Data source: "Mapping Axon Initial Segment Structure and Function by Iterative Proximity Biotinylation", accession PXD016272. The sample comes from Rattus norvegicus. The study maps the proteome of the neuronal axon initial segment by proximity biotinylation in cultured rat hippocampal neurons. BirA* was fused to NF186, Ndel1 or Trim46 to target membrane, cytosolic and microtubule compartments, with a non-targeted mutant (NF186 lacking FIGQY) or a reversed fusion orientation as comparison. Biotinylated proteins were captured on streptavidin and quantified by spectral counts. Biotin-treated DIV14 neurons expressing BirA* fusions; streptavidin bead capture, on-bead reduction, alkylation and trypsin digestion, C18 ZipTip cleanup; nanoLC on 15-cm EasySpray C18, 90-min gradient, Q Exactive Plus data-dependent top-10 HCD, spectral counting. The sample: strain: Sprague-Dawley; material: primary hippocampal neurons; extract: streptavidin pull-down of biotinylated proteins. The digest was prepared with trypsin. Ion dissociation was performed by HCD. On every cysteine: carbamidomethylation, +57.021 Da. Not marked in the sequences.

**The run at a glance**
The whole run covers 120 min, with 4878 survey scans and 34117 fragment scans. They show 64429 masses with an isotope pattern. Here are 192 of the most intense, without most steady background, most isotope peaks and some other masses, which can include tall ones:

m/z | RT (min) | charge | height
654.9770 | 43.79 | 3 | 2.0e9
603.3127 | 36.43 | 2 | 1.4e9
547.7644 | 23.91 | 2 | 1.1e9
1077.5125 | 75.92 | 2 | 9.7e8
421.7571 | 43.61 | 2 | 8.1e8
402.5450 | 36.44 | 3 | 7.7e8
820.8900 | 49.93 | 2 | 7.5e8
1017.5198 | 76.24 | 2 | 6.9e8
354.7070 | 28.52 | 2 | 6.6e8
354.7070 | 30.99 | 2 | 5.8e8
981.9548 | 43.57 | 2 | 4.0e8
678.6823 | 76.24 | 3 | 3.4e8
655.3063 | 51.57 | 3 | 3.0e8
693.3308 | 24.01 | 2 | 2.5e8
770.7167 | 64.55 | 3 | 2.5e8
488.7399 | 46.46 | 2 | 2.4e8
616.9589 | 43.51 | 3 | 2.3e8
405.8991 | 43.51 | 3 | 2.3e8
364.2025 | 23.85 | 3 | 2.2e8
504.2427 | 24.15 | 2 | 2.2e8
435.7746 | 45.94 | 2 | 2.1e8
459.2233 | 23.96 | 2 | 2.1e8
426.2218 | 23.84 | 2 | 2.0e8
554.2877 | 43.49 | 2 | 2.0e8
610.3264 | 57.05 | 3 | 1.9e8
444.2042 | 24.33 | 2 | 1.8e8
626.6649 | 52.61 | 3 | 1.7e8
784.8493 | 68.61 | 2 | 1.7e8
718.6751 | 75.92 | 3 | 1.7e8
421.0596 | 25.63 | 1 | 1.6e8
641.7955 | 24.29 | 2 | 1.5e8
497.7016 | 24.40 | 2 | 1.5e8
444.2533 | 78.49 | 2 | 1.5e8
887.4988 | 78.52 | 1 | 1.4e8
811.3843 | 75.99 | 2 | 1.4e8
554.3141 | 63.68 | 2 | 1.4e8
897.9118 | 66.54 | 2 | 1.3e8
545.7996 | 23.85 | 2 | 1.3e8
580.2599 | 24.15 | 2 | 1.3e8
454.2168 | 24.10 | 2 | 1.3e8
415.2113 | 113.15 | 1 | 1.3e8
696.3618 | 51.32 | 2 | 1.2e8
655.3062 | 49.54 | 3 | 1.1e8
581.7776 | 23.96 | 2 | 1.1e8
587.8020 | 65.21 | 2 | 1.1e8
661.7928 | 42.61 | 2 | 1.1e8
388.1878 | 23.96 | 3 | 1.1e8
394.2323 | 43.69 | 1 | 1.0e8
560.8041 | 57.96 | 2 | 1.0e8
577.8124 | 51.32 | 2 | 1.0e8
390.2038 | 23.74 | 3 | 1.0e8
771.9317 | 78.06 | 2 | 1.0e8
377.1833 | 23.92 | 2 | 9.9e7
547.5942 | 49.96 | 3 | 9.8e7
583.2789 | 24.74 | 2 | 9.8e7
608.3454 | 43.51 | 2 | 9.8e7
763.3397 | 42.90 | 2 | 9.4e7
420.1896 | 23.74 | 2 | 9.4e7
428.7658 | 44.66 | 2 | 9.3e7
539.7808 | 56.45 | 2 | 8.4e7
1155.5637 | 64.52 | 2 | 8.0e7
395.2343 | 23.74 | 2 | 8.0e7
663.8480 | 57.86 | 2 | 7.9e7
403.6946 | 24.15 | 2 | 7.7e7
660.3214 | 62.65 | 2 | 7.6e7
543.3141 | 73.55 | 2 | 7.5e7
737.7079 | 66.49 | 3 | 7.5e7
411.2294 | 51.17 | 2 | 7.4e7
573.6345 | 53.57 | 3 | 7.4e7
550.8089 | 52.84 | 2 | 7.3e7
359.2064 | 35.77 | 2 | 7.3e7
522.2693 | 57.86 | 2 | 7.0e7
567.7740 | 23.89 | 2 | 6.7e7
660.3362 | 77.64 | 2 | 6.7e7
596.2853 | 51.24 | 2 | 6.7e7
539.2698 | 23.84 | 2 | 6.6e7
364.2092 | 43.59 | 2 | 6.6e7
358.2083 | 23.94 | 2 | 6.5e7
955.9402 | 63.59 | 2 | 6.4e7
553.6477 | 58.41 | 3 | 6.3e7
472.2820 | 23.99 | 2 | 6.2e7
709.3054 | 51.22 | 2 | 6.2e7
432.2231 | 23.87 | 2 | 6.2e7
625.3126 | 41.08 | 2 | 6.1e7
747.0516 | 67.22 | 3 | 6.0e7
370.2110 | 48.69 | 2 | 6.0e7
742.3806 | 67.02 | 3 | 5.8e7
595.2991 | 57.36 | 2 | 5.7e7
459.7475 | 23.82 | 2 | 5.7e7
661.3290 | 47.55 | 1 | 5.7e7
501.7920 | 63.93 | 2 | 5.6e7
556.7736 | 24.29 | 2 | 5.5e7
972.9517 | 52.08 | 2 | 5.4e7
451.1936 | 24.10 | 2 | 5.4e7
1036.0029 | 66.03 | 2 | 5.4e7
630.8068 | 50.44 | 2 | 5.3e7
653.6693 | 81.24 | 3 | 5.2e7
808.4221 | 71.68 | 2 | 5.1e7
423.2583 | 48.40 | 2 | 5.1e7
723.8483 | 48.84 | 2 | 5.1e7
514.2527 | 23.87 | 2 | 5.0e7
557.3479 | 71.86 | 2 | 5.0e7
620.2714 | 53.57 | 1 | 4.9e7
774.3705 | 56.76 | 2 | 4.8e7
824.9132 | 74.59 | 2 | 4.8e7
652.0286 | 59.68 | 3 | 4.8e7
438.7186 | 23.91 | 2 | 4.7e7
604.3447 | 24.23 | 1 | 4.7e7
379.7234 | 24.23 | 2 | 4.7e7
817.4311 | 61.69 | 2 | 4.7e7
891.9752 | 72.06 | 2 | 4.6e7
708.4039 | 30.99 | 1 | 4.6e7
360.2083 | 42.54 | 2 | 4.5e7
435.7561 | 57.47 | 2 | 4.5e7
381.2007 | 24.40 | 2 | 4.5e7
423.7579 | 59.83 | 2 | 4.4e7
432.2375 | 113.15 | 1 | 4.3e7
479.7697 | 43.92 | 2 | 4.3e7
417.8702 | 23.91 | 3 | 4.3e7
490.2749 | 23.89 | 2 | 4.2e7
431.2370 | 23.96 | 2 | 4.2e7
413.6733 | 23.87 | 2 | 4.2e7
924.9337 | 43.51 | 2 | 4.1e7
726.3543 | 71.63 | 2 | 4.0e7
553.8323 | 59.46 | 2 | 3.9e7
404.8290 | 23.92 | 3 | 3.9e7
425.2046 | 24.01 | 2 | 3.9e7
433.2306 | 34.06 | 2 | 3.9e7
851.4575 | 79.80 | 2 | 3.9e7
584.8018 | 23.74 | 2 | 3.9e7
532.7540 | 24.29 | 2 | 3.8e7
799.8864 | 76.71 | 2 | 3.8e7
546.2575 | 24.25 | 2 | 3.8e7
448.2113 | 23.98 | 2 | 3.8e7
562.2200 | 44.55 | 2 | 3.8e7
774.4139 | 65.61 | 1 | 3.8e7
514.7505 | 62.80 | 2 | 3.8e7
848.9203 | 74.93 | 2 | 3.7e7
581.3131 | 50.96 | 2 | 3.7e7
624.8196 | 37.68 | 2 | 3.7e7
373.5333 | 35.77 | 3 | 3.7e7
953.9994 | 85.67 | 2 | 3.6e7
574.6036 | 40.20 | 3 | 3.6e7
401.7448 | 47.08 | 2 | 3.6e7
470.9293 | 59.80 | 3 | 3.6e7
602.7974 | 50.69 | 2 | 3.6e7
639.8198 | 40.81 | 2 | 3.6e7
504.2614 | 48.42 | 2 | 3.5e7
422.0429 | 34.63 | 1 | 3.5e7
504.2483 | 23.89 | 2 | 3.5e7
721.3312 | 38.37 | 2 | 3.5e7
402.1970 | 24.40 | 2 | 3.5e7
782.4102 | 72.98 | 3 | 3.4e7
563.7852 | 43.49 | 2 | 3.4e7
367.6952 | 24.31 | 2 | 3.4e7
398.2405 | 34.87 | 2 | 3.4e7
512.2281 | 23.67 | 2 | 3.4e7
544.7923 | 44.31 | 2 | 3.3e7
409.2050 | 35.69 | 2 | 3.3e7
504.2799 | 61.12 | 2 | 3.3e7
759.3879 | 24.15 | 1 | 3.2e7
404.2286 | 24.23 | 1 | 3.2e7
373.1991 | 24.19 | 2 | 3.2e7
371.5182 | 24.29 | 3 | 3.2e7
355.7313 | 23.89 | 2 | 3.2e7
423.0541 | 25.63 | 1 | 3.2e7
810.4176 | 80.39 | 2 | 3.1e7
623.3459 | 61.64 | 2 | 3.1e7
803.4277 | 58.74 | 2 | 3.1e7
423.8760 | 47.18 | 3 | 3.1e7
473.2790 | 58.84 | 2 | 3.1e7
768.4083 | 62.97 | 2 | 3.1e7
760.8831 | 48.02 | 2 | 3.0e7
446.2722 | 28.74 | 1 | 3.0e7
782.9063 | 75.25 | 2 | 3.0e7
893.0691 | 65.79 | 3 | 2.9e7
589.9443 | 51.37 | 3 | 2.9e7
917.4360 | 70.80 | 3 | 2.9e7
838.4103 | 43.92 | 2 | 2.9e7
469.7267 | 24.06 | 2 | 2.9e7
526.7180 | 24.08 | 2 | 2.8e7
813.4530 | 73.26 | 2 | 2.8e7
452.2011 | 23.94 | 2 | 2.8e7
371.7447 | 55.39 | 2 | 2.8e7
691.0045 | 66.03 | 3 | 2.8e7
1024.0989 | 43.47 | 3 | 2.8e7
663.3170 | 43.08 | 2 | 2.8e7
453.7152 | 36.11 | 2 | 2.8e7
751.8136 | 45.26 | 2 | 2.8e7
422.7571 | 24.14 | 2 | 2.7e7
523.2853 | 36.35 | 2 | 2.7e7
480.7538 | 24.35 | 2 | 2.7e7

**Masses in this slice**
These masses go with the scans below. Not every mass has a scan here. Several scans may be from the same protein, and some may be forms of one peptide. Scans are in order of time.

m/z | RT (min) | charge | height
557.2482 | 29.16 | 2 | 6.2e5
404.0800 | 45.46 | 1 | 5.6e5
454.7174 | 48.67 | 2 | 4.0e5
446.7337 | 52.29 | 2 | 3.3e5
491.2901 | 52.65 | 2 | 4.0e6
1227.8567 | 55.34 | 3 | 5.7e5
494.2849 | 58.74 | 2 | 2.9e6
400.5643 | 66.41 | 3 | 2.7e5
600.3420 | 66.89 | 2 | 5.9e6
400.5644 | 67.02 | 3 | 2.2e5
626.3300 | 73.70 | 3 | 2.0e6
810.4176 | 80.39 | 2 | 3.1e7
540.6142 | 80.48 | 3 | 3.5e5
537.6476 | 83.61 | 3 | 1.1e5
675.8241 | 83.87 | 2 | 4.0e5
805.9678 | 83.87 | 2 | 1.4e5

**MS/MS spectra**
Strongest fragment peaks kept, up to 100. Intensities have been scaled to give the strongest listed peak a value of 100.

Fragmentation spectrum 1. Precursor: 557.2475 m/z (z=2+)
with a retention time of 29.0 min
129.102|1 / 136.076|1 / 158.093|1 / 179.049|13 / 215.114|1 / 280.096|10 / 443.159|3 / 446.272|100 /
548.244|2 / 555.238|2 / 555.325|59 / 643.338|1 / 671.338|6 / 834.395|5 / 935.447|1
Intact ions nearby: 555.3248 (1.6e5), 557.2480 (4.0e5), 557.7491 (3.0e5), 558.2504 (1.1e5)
Peak assignments: 179.05 [y1 +C]; 280.10 [y2 +T]; 443.16 [y3 +Y]; 671.34 [b6]; 834.40 [b7 +Y]; 935.45 [b8 +T]; 643.34 [a6]; 548.24 [p-H2O^2]; 136.08 [immonium Y]
Likeliest peptide: KEDQGIYTC (highly likely)
From: Neurofascin (Nfasc, P97685)

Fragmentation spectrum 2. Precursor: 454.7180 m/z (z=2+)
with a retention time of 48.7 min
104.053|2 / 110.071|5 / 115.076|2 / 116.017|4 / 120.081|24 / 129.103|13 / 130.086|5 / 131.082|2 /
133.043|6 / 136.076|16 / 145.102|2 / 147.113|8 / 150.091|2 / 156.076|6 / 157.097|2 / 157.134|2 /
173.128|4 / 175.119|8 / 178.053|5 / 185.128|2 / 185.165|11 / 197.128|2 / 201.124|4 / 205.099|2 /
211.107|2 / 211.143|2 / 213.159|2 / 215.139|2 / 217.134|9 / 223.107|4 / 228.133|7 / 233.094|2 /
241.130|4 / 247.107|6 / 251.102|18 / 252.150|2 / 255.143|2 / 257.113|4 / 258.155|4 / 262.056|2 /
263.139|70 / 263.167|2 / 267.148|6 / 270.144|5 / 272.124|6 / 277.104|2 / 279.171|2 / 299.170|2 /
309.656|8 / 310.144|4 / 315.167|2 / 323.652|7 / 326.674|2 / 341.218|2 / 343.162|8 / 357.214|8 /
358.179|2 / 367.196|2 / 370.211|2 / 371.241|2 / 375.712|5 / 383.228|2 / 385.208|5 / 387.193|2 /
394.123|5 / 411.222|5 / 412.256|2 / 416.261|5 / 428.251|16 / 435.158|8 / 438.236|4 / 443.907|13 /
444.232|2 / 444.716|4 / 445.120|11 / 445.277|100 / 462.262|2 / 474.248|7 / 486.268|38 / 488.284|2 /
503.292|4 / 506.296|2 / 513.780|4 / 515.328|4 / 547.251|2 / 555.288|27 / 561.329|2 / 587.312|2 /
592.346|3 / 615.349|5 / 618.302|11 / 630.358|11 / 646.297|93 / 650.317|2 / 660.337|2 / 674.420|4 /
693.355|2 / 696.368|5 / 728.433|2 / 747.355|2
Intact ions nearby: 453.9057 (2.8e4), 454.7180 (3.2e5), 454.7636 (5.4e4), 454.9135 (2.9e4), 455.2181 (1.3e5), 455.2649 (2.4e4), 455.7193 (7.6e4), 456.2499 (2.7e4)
Peak assignments: 263.14 [y2 +PF]; 258.16 [b2 +TR]; 371.24 [b3 +L]; 486.27 [b4 +D]; 646.30 [b5 +C]; 323.65 [b5^2]; 241.13 [b2-NH3]; 618.30 [a5]; 120.08 [immonium F]; 133.04 [immonium C(cam)]
Likeliest peptide: TRLDCPF (more likely than not)
From: Neurofascin (Nfasc, P97685), if the peptide is right

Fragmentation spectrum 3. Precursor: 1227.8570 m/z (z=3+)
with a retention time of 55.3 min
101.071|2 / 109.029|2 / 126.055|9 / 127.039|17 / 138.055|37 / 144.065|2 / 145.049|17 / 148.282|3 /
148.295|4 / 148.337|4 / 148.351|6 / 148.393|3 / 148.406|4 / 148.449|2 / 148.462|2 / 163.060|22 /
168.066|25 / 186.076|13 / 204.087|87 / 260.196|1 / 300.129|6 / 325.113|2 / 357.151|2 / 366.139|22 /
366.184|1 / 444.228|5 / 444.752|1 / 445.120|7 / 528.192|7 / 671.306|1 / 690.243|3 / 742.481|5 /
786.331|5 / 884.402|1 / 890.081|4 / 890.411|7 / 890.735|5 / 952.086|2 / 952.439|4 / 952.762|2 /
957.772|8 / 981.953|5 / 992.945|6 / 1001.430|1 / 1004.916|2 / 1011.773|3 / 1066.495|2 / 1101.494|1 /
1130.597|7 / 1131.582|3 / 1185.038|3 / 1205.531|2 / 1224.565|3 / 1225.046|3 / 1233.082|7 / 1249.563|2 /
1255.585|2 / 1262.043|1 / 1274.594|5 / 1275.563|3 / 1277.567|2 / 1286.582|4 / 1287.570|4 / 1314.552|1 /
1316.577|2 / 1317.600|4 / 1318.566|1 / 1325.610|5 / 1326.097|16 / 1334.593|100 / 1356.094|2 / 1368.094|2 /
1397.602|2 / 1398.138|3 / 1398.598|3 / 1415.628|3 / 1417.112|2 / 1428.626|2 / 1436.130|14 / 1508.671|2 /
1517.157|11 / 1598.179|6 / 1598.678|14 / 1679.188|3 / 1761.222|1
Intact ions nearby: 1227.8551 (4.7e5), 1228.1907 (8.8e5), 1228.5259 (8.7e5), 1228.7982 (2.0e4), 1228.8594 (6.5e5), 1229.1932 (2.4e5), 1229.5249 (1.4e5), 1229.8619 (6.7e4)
Peak assignments: 260.20 [y2 +IK]; 300.13 [b3 +NGQ]; 357.15 [b4 +G]; 671.31 [b7 +SNL]; 786.33 [b8 +D]; 1314.55 [b13]; 138.06 [oxonium HexNAc fragment]; 144.07 [oxonium HexNAc fragment]; 168.07 [oxonium HexNAc-2H2O]; 186.08 [oxonium HexNAc-H2O]; 204.09 [oxonium HexNAc]; 366.14 [oxonium HexHexNAc]; 528.19 [oxonium Hex2HexNAc]; 890.08 [Y1^3]; 957.77 [Y2^3]; 1011.77 [Y3^3]; 1233.08 [Y0^2]; 1334.59 [Y1^2]; 1436.13 [Y2^2]; 1517.16 [Y3^2]; 1598.18 [Y4^2]; 101.07 [immonium Q]; 890.41 [Y1^3 13C]; 1598.68 [Y4^2 13C]
Likeliest peptide: NGQGSNLDGGNYHVYEN(HexNAc2Hex5)GSLEIK (highly likely)
From: Neurofascin (Nfasc, P97685)

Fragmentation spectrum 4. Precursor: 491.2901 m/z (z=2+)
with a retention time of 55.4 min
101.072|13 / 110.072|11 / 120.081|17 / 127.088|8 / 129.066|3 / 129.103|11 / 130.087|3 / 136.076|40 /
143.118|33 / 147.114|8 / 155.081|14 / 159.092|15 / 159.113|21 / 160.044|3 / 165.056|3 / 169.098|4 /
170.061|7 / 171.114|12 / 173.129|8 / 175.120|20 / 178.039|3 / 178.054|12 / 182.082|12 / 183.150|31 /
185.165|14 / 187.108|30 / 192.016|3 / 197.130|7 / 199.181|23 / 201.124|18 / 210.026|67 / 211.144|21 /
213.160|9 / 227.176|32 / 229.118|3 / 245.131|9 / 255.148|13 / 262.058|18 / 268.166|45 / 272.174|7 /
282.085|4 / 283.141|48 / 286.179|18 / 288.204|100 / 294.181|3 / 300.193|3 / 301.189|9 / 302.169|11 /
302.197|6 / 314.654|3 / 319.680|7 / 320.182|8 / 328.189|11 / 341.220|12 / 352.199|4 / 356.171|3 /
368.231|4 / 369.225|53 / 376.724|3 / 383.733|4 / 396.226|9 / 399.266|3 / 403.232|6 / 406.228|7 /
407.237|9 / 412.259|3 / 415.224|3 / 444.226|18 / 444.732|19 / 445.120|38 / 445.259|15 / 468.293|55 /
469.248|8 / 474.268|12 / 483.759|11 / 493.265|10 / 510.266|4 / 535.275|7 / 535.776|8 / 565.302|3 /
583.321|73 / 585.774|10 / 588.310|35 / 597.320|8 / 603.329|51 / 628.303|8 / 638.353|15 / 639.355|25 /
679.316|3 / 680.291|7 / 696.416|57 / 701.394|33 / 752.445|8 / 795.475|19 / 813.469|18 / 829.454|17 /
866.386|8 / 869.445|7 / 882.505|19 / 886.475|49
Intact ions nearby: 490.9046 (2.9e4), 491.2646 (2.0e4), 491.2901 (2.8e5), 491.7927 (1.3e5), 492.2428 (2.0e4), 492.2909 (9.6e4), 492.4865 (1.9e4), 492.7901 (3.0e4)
Peak assignments: 175.12 [y1 +R]; 272.17 [y2 +P]; 369.23 [y3 +P]; 468.29 [y4 +V]; 583.32 [y5 +D]; 696.42 [y6 +L]; 795.48 [y7 +V]; 882.51 [y8 +S]; 187.11 [b2 +VS]; 286.18 [b3 +V]; 399.27 [b4 +L]; 255.15 [y2-NH3]; 352.20 [y3-NH3]; 169.10 [b2-H2O]; 268.17 [b3-H2O]; 159.11 [a2]; 294.18 [VPP internal]; 300.19 [SVL internal]; 328.19 [VLD internal]
Likeliest peptide: VSVLDVPPR (almost certain)
From: Neurofascin (Nfasc, P97685)

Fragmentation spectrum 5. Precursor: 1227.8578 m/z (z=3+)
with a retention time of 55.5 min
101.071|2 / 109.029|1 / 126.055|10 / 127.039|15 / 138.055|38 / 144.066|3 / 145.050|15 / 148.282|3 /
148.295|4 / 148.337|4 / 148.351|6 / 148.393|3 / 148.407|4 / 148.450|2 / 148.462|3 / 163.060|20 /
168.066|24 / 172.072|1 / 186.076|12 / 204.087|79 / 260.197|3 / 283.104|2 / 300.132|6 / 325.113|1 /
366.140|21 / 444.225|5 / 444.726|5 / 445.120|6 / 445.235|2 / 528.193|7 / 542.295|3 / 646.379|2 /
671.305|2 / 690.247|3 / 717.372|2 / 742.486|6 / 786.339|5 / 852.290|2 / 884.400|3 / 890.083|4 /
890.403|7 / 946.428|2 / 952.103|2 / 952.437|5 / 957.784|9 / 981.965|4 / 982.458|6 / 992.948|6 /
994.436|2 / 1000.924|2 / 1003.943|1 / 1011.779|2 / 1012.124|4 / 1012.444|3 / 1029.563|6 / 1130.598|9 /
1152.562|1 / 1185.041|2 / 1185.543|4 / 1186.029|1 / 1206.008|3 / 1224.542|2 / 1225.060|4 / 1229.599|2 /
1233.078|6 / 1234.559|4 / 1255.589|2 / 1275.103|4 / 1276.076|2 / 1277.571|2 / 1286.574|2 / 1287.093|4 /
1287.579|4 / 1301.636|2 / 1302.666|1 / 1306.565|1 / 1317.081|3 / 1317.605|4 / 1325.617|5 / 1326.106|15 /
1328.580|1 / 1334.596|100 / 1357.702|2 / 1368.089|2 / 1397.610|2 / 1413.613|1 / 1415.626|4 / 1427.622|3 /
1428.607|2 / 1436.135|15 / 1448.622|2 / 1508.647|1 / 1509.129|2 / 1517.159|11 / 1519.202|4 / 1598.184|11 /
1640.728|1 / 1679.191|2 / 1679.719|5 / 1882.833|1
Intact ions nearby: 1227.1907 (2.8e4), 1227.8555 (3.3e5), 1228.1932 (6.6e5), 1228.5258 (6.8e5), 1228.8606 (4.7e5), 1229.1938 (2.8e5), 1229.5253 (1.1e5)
Peak assignments: 260.20 [y2 +IK]; 646.38 [y6]; 445.24 [y8^2 +EN]; 172.07 [b2 +NG]; 300.13 [b3 +Q]; 671.31 [b7]; 786.34 [b8 +D]; 1413.61 [b14]; 283.10 [b3-NH3]; 138.06 [oxonium HexNAc fragment]; 144.07 [oxonium HexNAc fragment]; 168.07 [oxonium HexNAc-2H2O]; 186.08 [oxonium HexNAc-H2O]; 204.09 [oxonium HexNAc]; 366.14 [oxonium HexHexNAc]; 528.19 [oxonium Hex2HexNAc]; 890.08 [Y1^3]; 1011.78 [Y3^3]; 1233.08 [Y0^2]; 101.07 [immonium Q]
Likeliest peptide: NGQGSNLDGGNYHVYEN(HexNAc2Hex5)GSLEIK (highly likely)
From: Neurofascin (Nfasc, P97685)

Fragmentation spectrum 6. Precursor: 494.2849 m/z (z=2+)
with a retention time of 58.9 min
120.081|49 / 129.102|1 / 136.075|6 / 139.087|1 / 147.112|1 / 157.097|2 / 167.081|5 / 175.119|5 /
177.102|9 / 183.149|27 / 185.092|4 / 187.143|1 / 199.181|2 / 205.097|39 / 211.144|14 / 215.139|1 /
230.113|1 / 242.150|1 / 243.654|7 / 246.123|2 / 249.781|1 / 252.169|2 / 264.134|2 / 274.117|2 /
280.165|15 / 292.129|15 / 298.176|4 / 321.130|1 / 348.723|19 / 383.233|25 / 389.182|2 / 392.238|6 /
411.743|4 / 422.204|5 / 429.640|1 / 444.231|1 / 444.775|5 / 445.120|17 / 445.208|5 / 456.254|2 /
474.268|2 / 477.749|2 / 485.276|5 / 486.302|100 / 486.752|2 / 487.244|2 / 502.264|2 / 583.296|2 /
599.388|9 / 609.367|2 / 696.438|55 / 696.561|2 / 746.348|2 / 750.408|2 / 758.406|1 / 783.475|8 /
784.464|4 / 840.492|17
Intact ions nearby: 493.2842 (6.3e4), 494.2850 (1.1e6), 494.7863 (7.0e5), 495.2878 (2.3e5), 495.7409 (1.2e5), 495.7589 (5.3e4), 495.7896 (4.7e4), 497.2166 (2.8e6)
Peak assignments: 175.12 [y1 +R]; 486.30 [y4 +PTL]; 243.65 [y4^2]; 599.39 [y5 +I]; 696.44 [y6 +P]; 348.72 [y6^2]; 783.48 [y7 +S]; 392.24 [y7^2]; 840.49 [y8 +G]; 205.10 [b2 +FG]; 292.13 [b3 +S]; 389.18 [b4 +P]; 502.26 [b5 +I]; 383.23 [y7-H2O^2]; 411.74 [y8-H2O^2]; 274.12 [b3-H2O]; 177.10 [a2]; 264.13 [a3]; 474.27 [a5]; 485.28 [p-H2O^2]; 157.10 [SP-CO internal]; 167.08 [SP-H2O internal]; 183.15 [PI-CO internal]; 185.09 [SP internal]; 187.14 [TL-CO internal]; 211.14 [PI internal]; 215.14 [TL internal]; 280.17 [SPI-H2O internal]; 298.18 [SPI internal]; 120.08 [immonium F]
Likeliest peptide: FGSPIPTLR (almost certain)
From: Neurofascin (Nfasc, P97685)

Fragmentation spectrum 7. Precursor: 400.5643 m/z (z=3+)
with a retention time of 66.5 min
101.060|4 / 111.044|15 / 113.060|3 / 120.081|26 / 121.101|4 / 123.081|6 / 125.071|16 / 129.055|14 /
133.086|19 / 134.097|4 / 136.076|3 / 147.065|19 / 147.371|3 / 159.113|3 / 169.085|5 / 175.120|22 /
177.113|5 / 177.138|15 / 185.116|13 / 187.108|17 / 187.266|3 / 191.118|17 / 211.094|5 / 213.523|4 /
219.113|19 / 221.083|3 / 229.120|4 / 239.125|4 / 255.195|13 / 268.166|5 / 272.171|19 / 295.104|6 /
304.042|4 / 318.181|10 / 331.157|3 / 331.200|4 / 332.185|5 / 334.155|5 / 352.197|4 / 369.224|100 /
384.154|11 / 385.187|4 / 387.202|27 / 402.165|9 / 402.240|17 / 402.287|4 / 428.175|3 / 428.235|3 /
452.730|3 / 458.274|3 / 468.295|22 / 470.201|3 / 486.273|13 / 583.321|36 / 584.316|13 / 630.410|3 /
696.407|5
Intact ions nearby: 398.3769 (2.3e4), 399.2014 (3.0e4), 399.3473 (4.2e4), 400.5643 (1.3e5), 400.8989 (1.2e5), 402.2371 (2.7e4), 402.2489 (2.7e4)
Compared with scan 4, the neutral mass is about 218.11 Da heavier. Recurring here: scan 4's y1, y2, y3, y4, y5 and y6.
Peak assignments: 175.12 [y1 +R]; 272.17 [y2 +P]; 369.22 [y3 +P]; 185.12 [y3^2]; 468.30 [y4 +V]; 583.32 [y5 +D]; 696.41 [y6 +L]; 219.11 [b2 +AF]; 318.18 [b3 +V]; 352.20 [y3-NH3]; 387.20 [b4-H2O]; 486.27 [b5-H2O]; 191.12 [a2]; 159.11 [VS-CO internal]; 187.11 [VS internal]; 229.12 [LD internal]; 120.08 [immonium F]
Likeliest peptide: AFVSVLDVPPR (almost certain)
From: Neurofascin (Nfasc, P97685)

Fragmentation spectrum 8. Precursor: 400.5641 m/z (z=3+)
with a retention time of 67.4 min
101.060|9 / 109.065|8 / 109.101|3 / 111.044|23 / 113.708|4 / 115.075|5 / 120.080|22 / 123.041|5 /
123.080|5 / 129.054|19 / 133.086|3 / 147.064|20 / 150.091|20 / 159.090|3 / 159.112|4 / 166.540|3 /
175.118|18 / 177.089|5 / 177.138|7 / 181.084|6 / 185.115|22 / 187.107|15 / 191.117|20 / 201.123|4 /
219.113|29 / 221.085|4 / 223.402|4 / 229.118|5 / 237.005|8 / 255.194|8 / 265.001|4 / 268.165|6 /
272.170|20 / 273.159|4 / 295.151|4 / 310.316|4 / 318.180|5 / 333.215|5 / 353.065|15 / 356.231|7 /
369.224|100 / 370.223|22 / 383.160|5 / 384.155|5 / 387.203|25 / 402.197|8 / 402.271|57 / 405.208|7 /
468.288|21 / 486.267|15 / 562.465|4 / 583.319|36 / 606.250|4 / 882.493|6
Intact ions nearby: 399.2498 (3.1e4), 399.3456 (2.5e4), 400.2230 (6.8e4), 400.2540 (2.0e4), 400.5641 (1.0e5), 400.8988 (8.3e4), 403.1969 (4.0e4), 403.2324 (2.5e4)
The same precursor as scan 7. Recurring here: scan 7's b2, b3, y1, y2, y3, y3^2, y4 and y5.
Peak assignments: 175.12 [y1 +R]; 272.17 [y2 +P]; 369.22 [y3 +P]; 185.12 [y3^2]; 468.29 [y4 +V]; 583.32 [y5 +D]; 882.49 [y8 +SVL]; 219.11 [b2 +AF]; 318.18 [b3 +V]; 405.21 [b4 +S]; 387.20 [b4-H2O]; 486.27 [b5-H2O]; 191.12 [a2]; 159.11 [VS-CO internal]; 187.11 [VS internal]; 201.12 [LD-CO internal]; 229.12 [LD internal]; 120.08 [immonium F]
Likeliest peptide: AFVSVLDVPPR (almost certain)
From: Neurofascin (Nfasc, P97685)

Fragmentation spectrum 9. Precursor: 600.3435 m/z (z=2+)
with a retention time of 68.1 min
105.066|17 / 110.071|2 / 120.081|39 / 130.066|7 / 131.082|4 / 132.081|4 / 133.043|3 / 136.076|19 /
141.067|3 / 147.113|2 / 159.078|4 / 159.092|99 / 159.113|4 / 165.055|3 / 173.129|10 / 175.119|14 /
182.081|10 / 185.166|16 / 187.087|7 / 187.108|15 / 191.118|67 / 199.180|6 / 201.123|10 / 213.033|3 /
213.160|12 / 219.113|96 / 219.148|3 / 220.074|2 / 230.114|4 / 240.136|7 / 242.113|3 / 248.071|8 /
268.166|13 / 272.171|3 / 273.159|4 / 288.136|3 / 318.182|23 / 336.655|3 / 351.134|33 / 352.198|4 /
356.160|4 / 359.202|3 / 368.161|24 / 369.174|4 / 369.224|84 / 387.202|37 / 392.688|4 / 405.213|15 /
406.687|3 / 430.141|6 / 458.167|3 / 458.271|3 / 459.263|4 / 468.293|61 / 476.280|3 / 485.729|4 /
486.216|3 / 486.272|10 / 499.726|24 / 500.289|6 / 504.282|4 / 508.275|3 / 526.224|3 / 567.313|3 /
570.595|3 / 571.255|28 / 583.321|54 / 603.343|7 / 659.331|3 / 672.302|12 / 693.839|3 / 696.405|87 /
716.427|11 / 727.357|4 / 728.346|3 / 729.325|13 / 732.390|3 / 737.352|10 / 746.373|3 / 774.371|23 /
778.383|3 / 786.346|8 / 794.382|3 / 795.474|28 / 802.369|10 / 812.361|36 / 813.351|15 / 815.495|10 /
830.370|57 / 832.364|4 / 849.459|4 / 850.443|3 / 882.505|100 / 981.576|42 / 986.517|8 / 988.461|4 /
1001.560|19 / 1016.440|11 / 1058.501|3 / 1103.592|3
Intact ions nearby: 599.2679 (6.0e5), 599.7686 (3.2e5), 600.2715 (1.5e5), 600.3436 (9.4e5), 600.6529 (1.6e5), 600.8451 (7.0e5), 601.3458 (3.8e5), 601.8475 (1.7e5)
Same neutral mass as scan 7, at another charge, but 2 min later. Shared peaks include scan 7's b2, b3, y1, y2, y3, y4, y5 and y6.
Peak assignments: 175.12 [y1 +R]; 272.17 [y2 +P]; 369.22 [y3 +P]; 468.29 [y4 +V]; 583.32 [y5 +D]; 696.41 [y6 +L]; 795.47 [y7 +V]; 882.51 [y8 +S]; 981.58 [y9 +V]; 219.11 [b2 +AF]; 318.18 [b3 +V]; 405.21 [b4 +S]; 504.28 [b5 +V]; 732.39 [b7 +LD]; 352.20 [y3-NH3]; 387.20 [b4-H2O]; 486.27 [b5-H2O]; 191.12 [a2]; 159.11 [VS-CO internal]; 185.17 [VL-CO internal]; 187.11 [VS internal]; 213.16 [VL internal]; 120.08 [immonium F]
Likeliest peptide: AFVSVLDVPPR (almost certain)
From: Neurofascin (Nfasc, P97685)

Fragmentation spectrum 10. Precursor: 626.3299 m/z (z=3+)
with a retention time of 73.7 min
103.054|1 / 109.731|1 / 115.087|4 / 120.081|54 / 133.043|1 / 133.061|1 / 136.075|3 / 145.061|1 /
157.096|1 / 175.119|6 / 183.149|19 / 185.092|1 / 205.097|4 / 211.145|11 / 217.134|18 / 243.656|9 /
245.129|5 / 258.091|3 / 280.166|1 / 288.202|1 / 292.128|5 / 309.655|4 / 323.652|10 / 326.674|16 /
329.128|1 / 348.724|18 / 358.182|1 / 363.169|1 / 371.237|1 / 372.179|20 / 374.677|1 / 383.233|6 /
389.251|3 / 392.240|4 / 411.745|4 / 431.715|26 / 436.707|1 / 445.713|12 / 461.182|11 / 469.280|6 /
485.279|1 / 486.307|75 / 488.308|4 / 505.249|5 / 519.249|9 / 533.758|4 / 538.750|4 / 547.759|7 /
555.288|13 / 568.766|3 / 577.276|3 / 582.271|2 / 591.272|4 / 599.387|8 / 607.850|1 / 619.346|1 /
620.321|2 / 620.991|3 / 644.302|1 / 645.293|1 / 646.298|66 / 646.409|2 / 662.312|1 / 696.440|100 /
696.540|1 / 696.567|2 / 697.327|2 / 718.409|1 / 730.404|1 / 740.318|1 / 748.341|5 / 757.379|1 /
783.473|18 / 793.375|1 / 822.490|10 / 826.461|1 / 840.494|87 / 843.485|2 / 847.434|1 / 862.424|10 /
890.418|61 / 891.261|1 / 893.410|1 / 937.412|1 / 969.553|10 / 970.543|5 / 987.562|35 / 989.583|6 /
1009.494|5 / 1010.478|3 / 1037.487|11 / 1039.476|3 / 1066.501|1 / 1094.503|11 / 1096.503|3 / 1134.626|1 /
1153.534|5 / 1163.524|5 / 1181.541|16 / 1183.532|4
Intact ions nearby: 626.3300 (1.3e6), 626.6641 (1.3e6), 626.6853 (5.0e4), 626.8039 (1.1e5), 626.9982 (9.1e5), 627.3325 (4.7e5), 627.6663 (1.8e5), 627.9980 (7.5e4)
Relative to scan 6, this peptide measures about 889.41 Da heavier. The peaks in common include that scan's y4, y4^2, y5, y6, y6^2, y7, y7^2 and y8. Moved by the same mass: scan 6's b2 to 1094.50 (b9 here), b3 to 1181.54 (b10 here).
Peak assignments: 175.12 [y1 +R]; 288.20 [y2 +L]; 389.25 [y3 +T]; 486.31 [y4 +P]; 243.66 [y4^2]; 599.39 [y5 +I]; 696.44 [y6 +P]; 348.72 [y6^2]; 783.47 [y7 +S]; 392.24 [y7^2]; 840.49 [y8 +G]; 987.56 [y9 +F]; 1134.63 [y10 +F]; 371.24 [b3 +TRL]; 646.30 [b5 +DC]; 323.65 [b5^2]; 372.18 [b6^2 +P]; 890.42 [b7 +F]; 445.71 [b7^2]; 1037.49 [b8 +F]; 519.25 [b8^2]; 1094.50 [b9 +G]; 547.76 [b9^2]; 1181.54 [b10 +S]; 591.27 [b10^2]; 469.28 [y4-NH3]; 383.23 [y7-H2O^2]; 822.49 [y8-H2O]; 411.75 [y8-H2O^2]; 969.55 [y9-H2O]; 970.54 [y9-NH3]; 485.28 [y9-H2O^2]; 436.71 [b7-H2O^2]; 538.75 [b9-H2O^2]; 1163.52 [b10-H2O]; 582.27 [b10-H2O^2]; 862.42 [a7]; 1009.49 [a8]; 620.32 [p-H2O^3]; 145.06 [GS internal]; 157.10 [SP-CO internal]; 183.15 [PI-CO internal]; 185.09 [SP internal]; 205.10 [FG internal]; 211.15 [PI internal]; 217.13 [PF-CO internal]; 245.13 [PF internal]; 258.09 [CP internal]; 292.13 [FGS internal]; 120.08 [immonium F]; 133.04 [immonium C(cam)]
Likeliest peptide: TRLDCPFFGSPIPTLR (almost certain)
From: Neurofascin (Nfasc, P97685)

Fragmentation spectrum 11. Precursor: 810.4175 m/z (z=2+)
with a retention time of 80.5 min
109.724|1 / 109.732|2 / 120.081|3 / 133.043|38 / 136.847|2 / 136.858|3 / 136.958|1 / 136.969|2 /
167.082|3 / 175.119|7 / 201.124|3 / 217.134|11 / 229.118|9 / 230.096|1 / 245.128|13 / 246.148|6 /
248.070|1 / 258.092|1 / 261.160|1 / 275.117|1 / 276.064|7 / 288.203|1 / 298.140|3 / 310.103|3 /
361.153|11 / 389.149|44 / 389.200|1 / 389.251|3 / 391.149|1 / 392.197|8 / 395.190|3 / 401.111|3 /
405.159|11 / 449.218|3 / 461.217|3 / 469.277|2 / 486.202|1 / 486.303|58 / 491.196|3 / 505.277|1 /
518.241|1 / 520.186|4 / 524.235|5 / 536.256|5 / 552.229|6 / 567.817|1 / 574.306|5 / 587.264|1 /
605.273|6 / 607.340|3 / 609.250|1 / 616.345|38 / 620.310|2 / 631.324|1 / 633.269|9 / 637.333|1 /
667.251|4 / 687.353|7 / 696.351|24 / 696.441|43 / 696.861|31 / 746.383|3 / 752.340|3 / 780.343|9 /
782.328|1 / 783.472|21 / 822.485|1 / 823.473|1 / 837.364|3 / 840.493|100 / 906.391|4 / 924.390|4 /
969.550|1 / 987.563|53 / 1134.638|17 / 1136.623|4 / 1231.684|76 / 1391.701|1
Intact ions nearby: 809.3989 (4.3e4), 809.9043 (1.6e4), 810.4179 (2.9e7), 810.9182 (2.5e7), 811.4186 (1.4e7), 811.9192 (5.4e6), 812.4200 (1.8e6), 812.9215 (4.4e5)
Compared with scan 10, this peptide measures about 257.15 Da lighter. Recurring here: that scan's y2, y3, y4, y6, y7, y8, y9 and y10. Moved by the same mass: scan 10's b5 to 389.15 (b3 here), b7 to 633.27 (b5 here), b8 to 780.34 (b6 here), b9 to 837.36 (b7 here), b10 to 924.39 (b8 here).
Peak assignments: 175.12 [y1 +R]; 288.20 [y2 +L]; 389.25 [y3 +T]; 486.30 [y4 +P]; 696.44 [y6 +PI]; 783.47 [y7 +S]; 840.49 [y8 +G]; 987.56 [y9 +F]; 1134.64 [y10 +F]; 567.82 [y10^2]; 1231.68 [y11 +P]; 616.35 [y11^2]; 229.12 [b2 +LD]; 389.15 [b3 +C]; 486.20 [b4 +P]; 633.27 [b5 +F]; 780.34 [b6 +F]; 837.36 [b7 +G]; 924.39 [b8 +S]; 469.28 [y4-NH3]; 822.49 [y8-H2O]; 823.47 [y8-NH3]; 969.55 [y9-H2O]; 607.34 [y11-H2O^2]; 687.35 [y12-H2O^2]; 201.12 [a2]; 361.15 [a3]; 605.27 [a5]; 752.34 [a6]; 217.13 [PF-CO internal]; 230.10 [CP-CO internal]; 245.13 [PF internal]; 248.07 [DC-CO internal]; 258.09 [CP internal]; 276.06 [DC internal]; 392.20 [PFF internal]; 405.16 [CPF internal]; 449.22 [PFFG internal]; 520.19 [DCPF internal]; 552.23 [CPFF internal]; 120.08 [immonium F]; 133.04 [immonium C(cam)]
Likeliest peptide: LDCPFFGSPIPTLR (almost certain)
From: Neurofascin (Nfasc, P97685)

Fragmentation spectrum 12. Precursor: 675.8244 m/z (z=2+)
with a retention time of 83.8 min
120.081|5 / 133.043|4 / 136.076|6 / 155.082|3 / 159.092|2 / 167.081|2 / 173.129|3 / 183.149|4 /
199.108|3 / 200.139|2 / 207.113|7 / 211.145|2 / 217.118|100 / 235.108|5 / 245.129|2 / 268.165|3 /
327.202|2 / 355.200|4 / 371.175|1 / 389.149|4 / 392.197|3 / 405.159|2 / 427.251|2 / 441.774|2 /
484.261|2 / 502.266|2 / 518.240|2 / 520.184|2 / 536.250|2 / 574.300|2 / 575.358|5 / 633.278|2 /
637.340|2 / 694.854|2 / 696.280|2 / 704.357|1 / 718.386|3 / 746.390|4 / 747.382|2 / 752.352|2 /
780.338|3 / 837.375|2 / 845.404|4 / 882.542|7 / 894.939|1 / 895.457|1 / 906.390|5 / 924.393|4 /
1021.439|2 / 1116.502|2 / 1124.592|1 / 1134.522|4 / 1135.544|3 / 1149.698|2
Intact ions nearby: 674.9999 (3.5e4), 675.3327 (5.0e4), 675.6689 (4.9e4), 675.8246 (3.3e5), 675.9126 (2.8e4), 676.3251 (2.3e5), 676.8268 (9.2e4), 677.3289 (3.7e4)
Compared with scan 11, the neutral mass is about 269.19 Da lighter. Recurring here: scan 11's b3, b5, b6, b7 and b8. Shifted by that mass: that scan's y4 to 217.12 (y2 here), y6 to 427.25 (y4 here), y9 to 718.39 (y7 here).
Peak assignments: 217.12 [y2 +PT]; 427.25 [y4 +PI]; 718.39 [y7 +FGS]; 389.15 [b3 +LDC]; 633.28 [b5 +PF]; 780.34 [b6 +F]; 837.38 [b7 +G]; 924.39 [b8 +S]; 1021.44 [b9 +P]; 1134.52 [b10 +I]; 199.11 [y2-H2O]; 906.39 [b8-H2O]; 1116.50 [b10-H2O]; 183.15 [PI-CO internal]; 211.15 [PI internal]; 245.13 [PF internal]; 355.20 [GSPI internal]; 392.20 [PFF internal]; 405.16 [CPF internal]; 520.18 [DCPF internal]; 536.25 [PFFGS internal]; 120.08 [immonium F]; 133.04 [immonium C(cam)]
Likeliest peptide: LDCPFFGSPIPT (almost certain)
From: Neurofascin (Nfasc, P97685)

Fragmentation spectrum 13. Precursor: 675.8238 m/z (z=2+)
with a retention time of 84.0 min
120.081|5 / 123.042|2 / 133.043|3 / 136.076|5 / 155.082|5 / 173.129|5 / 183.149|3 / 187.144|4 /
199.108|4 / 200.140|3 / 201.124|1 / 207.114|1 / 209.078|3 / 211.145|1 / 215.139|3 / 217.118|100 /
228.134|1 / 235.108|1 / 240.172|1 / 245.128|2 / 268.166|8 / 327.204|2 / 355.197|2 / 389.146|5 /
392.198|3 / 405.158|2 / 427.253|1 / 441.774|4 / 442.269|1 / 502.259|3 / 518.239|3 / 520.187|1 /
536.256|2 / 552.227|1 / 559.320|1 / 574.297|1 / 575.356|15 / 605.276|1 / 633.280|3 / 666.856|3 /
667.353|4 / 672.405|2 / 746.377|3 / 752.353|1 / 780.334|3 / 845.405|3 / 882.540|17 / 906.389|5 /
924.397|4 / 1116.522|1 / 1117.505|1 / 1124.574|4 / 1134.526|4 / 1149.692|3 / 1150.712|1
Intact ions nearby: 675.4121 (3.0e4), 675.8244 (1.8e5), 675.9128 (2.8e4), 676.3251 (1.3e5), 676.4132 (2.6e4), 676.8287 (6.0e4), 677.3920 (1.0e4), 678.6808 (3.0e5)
Same precursor as scan 12 and at about the same time. The peaks in common include that scan's b3, b5, b6, b8, b10, y2 and y4.
Peak assignments: 217.12 [y2 +PT]; 427.25 [y4 +PI]; 389.15 [b3 +LDC]; 633.28 [b5 +PF]; 780.33 [b6 +F]; 924.40 [b8 +GS]; 1134.53 [b10 +PI]; 199.11 [y2-H2O]; 906.39 [b8-H2O]; 1116.52 [b10-H2O]; 201.12 [a2]; 605.28 [a5]; 183.15 [PI-CO internal]; 211.15 [PI internal]; 245.13 [PF internal]; 355.20 [GSPI internal]; 392.20 [PFF internal]; 405.16 [CPF internal]; 520.19 [DCPF internal]; 552.23 [CPFF internal]; 120.08 [immonium F]; 133.04 [immonium C(cam)]
Likeliest peptide: LDCPFFGSPIPT (more likely than not)
From: Neurofascin (Nfasc, P97685), if the peptide is right

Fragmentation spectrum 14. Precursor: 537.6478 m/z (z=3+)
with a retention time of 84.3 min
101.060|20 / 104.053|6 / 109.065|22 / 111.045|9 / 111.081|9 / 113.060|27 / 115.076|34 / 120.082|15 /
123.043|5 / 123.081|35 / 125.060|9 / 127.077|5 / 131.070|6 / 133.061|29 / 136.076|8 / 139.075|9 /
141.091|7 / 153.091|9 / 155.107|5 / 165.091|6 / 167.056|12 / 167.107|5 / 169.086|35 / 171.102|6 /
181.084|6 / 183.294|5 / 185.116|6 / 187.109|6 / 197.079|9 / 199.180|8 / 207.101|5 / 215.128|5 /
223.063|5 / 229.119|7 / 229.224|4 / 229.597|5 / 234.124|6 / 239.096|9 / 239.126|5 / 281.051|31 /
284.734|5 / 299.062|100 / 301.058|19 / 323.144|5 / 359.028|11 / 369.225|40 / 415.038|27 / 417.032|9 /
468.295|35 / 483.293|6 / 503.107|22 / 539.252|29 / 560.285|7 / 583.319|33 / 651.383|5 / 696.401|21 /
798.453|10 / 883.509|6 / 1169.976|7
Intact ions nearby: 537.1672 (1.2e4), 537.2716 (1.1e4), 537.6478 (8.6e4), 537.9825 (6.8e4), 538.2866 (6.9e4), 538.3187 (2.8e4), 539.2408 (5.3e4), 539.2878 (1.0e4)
Against scan 9, the neutral mass is about 411.25 Da heavier. Shared peaks include scan 9's y3, y4, y5 and y6.
Peak assignments: 369.23 [y3 +PPR]; 185.12 [y3^2]; 468.30 [y4 +V]; 583.32 [y5 +D]; 696.40 [y6 +L]; 483.29 [b5]; 798.45 [b8-H2O]; 199.18 [a2]; 120.08 [immonium F]
Likeliest peptide: LLANAFVSVLDVPPR (highly likely)
From: Neurofascin (Nfasc, P97685)

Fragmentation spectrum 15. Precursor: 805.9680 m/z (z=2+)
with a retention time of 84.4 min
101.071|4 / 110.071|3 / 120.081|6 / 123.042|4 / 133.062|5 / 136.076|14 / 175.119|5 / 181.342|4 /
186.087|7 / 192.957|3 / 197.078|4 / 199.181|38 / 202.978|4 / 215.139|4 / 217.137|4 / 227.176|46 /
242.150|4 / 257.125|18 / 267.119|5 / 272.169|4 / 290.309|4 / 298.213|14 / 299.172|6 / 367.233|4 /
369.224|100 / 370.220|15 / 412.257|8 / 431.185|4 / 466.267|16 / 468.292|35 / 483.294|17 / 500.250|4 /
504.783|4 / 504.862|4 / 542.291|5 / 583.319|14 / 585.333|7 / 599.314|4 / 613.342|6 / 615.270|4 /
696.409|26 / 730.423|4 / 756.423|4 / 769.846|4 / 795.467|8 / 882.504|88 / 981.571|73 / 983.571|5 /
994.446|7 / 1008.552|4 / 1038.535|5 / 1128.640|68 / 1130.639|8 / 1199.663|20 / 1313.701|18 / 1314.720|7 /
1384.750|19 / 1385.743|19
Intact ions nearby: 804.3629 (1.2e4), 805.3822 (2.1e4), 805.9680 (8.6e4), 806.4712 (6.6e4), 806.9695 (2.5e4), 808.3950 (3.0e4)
Same neutral mass as scan 14, in a different charge state and at about the same time. Recurring here: that scan's b5, y3, y4, y5 and y6.
Peak assignments: 175.12 [y1 +R]; 272.17 [y2 +P]; 369.22 [y3 +P]; 468.29 [y4 +V]; 583.32 [y5 +D]; 696.41 [y6 +L]; 795.47 [y7 +V]; 882.50 [y8 +S]; 981.57 [y9 +V]; 1128.64 [y10 +F]; 1199.66 [y11 +A]; 1313.70 [y12 +N]; 1384.75 [y13 +A]; 227.18 [b2 +LL]; 298.21 [b3 +A]; 412.26 [b4 +N]; 483.29 [b5 +A]; 466.27 [b5-NH3]; 613.34 [b6-NH3]; 199.18 [a2]; 186.09 [AN internal]; 257.13 [ANA internal]; 299.17 [LAN internal]; 120.08 [immonium F]; 1385.74 [y13 13C]
Likeliest peptide: LLANAFVSVLDVPPR (almost certain)
From: Neurofascin (Nfasc, P97685)

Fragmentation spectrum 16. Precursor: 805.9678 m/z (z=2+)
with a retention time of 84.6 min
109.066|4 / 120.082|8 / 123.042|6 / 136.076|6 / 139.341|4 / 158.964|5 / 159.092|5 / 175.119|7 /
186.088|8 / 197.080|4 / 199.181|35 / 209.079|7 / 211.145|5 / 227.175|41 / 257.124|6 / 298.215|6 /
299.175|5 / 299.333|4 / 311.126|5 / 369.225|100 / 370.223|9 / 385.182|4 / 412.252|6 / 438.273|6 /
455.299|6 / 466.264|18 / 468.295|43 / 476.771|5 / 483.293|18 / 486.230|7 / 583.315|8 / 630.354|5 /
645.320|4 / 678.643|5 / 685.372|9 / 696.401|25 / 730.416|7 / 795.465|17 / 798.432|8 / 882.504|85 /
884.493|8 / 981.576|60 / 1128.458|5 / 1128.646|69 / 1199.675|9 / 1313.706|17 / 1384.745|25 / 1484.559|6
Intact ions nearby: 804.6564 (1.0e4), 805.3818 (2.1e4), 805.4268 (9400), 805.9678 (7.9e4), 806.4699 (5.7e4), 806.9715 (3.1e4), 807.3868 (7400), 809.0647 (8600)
Same precursor as scan 15 and at about the same time. Recurring here: that scan's y6, y7, y8, y9, y10, y11, y12 and y13.
Peak assignments: 175.12 [y1 +R]; 369.23 [y3 +PP]; 468.30 [y4 +V]; 583.32 [y5 +D]; 696.40 [y6 +L]; 795.47 [y7 +V]; 882.50 [y8 +S]; 981.58 [y9 +V]; 1128.65 [y10 +F]; 1199.68 [y11 +A]; 1313.71 [y12 +N]; 1384.75 [y13 +A]; 227.18 [b2 +LL]; 298.22 [b3 +A]; 412.25 [b4 +N]; 483.29 [b5 +A]; 630.35 [b6 +F]; 466.26 [b5-NH3]; 199.18 [a2]; 455.30 [a5]; 186.09 [AN internal]; 257.12 [ANA internal]; 120.08 [immonium F]
Likeliest peptide: LLANAFVSVLDVPPR (almost certain)
From: Neurofascin (Nfasc, P97685)

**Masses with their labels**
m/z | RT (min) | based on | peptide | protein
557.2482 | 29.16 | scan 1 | KEDQGIYTC | Nfasc
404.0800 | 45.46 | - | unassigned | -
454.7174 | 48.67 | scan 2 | TRLDCPF (uncertain) | Nfasc, if the peptide is right
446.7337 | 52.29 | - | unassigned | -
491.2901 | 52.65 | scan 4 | VSVLDVPPR | Nfasc
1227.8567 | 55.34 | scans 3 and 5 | NGQGSNLDGGNYHVYEN(HexNAc2Hex5)GSLEIK | Nfasc
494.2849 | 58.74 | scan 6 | FGSPIPTLR | Nfasc
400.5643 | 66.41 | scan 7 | AFVSVLDVPPR | Nfasc
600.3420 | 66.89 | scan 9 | AFVSVLDVPPR | Nfasc
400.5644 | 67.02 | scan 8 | AFVSVLDVPPR | Nfasc
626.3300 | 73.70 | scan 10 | TRLDCPFFGSPIPTLR | Nfasc
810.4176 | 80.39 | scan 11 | LDCPFFGSPIPTLR | Nfasc
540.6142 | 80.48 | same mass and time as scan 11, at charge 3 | LDCPFFGSPIPTLR | Nfasc
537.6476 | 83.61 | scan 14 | LLANAFVSVLDVPPR | Nfasc
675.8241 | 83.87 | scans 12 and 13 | LDCPFFGSPIPT | Nfasc
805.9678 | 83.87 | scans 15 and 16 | LLANAFVSVLDVPPR | Nfasc

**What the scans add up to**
- Scans 1, 3, 4, 5, 6, 7, 8, 9, 10, 11, 12, 14, 15 and 16: 9 peptides of Neurofascin (Nfasc, P97685). These scans cover residues 417-431, 448-463, 467-489 and 493-501 of its 1240 residues. Scans 2 and 13 may belong here too.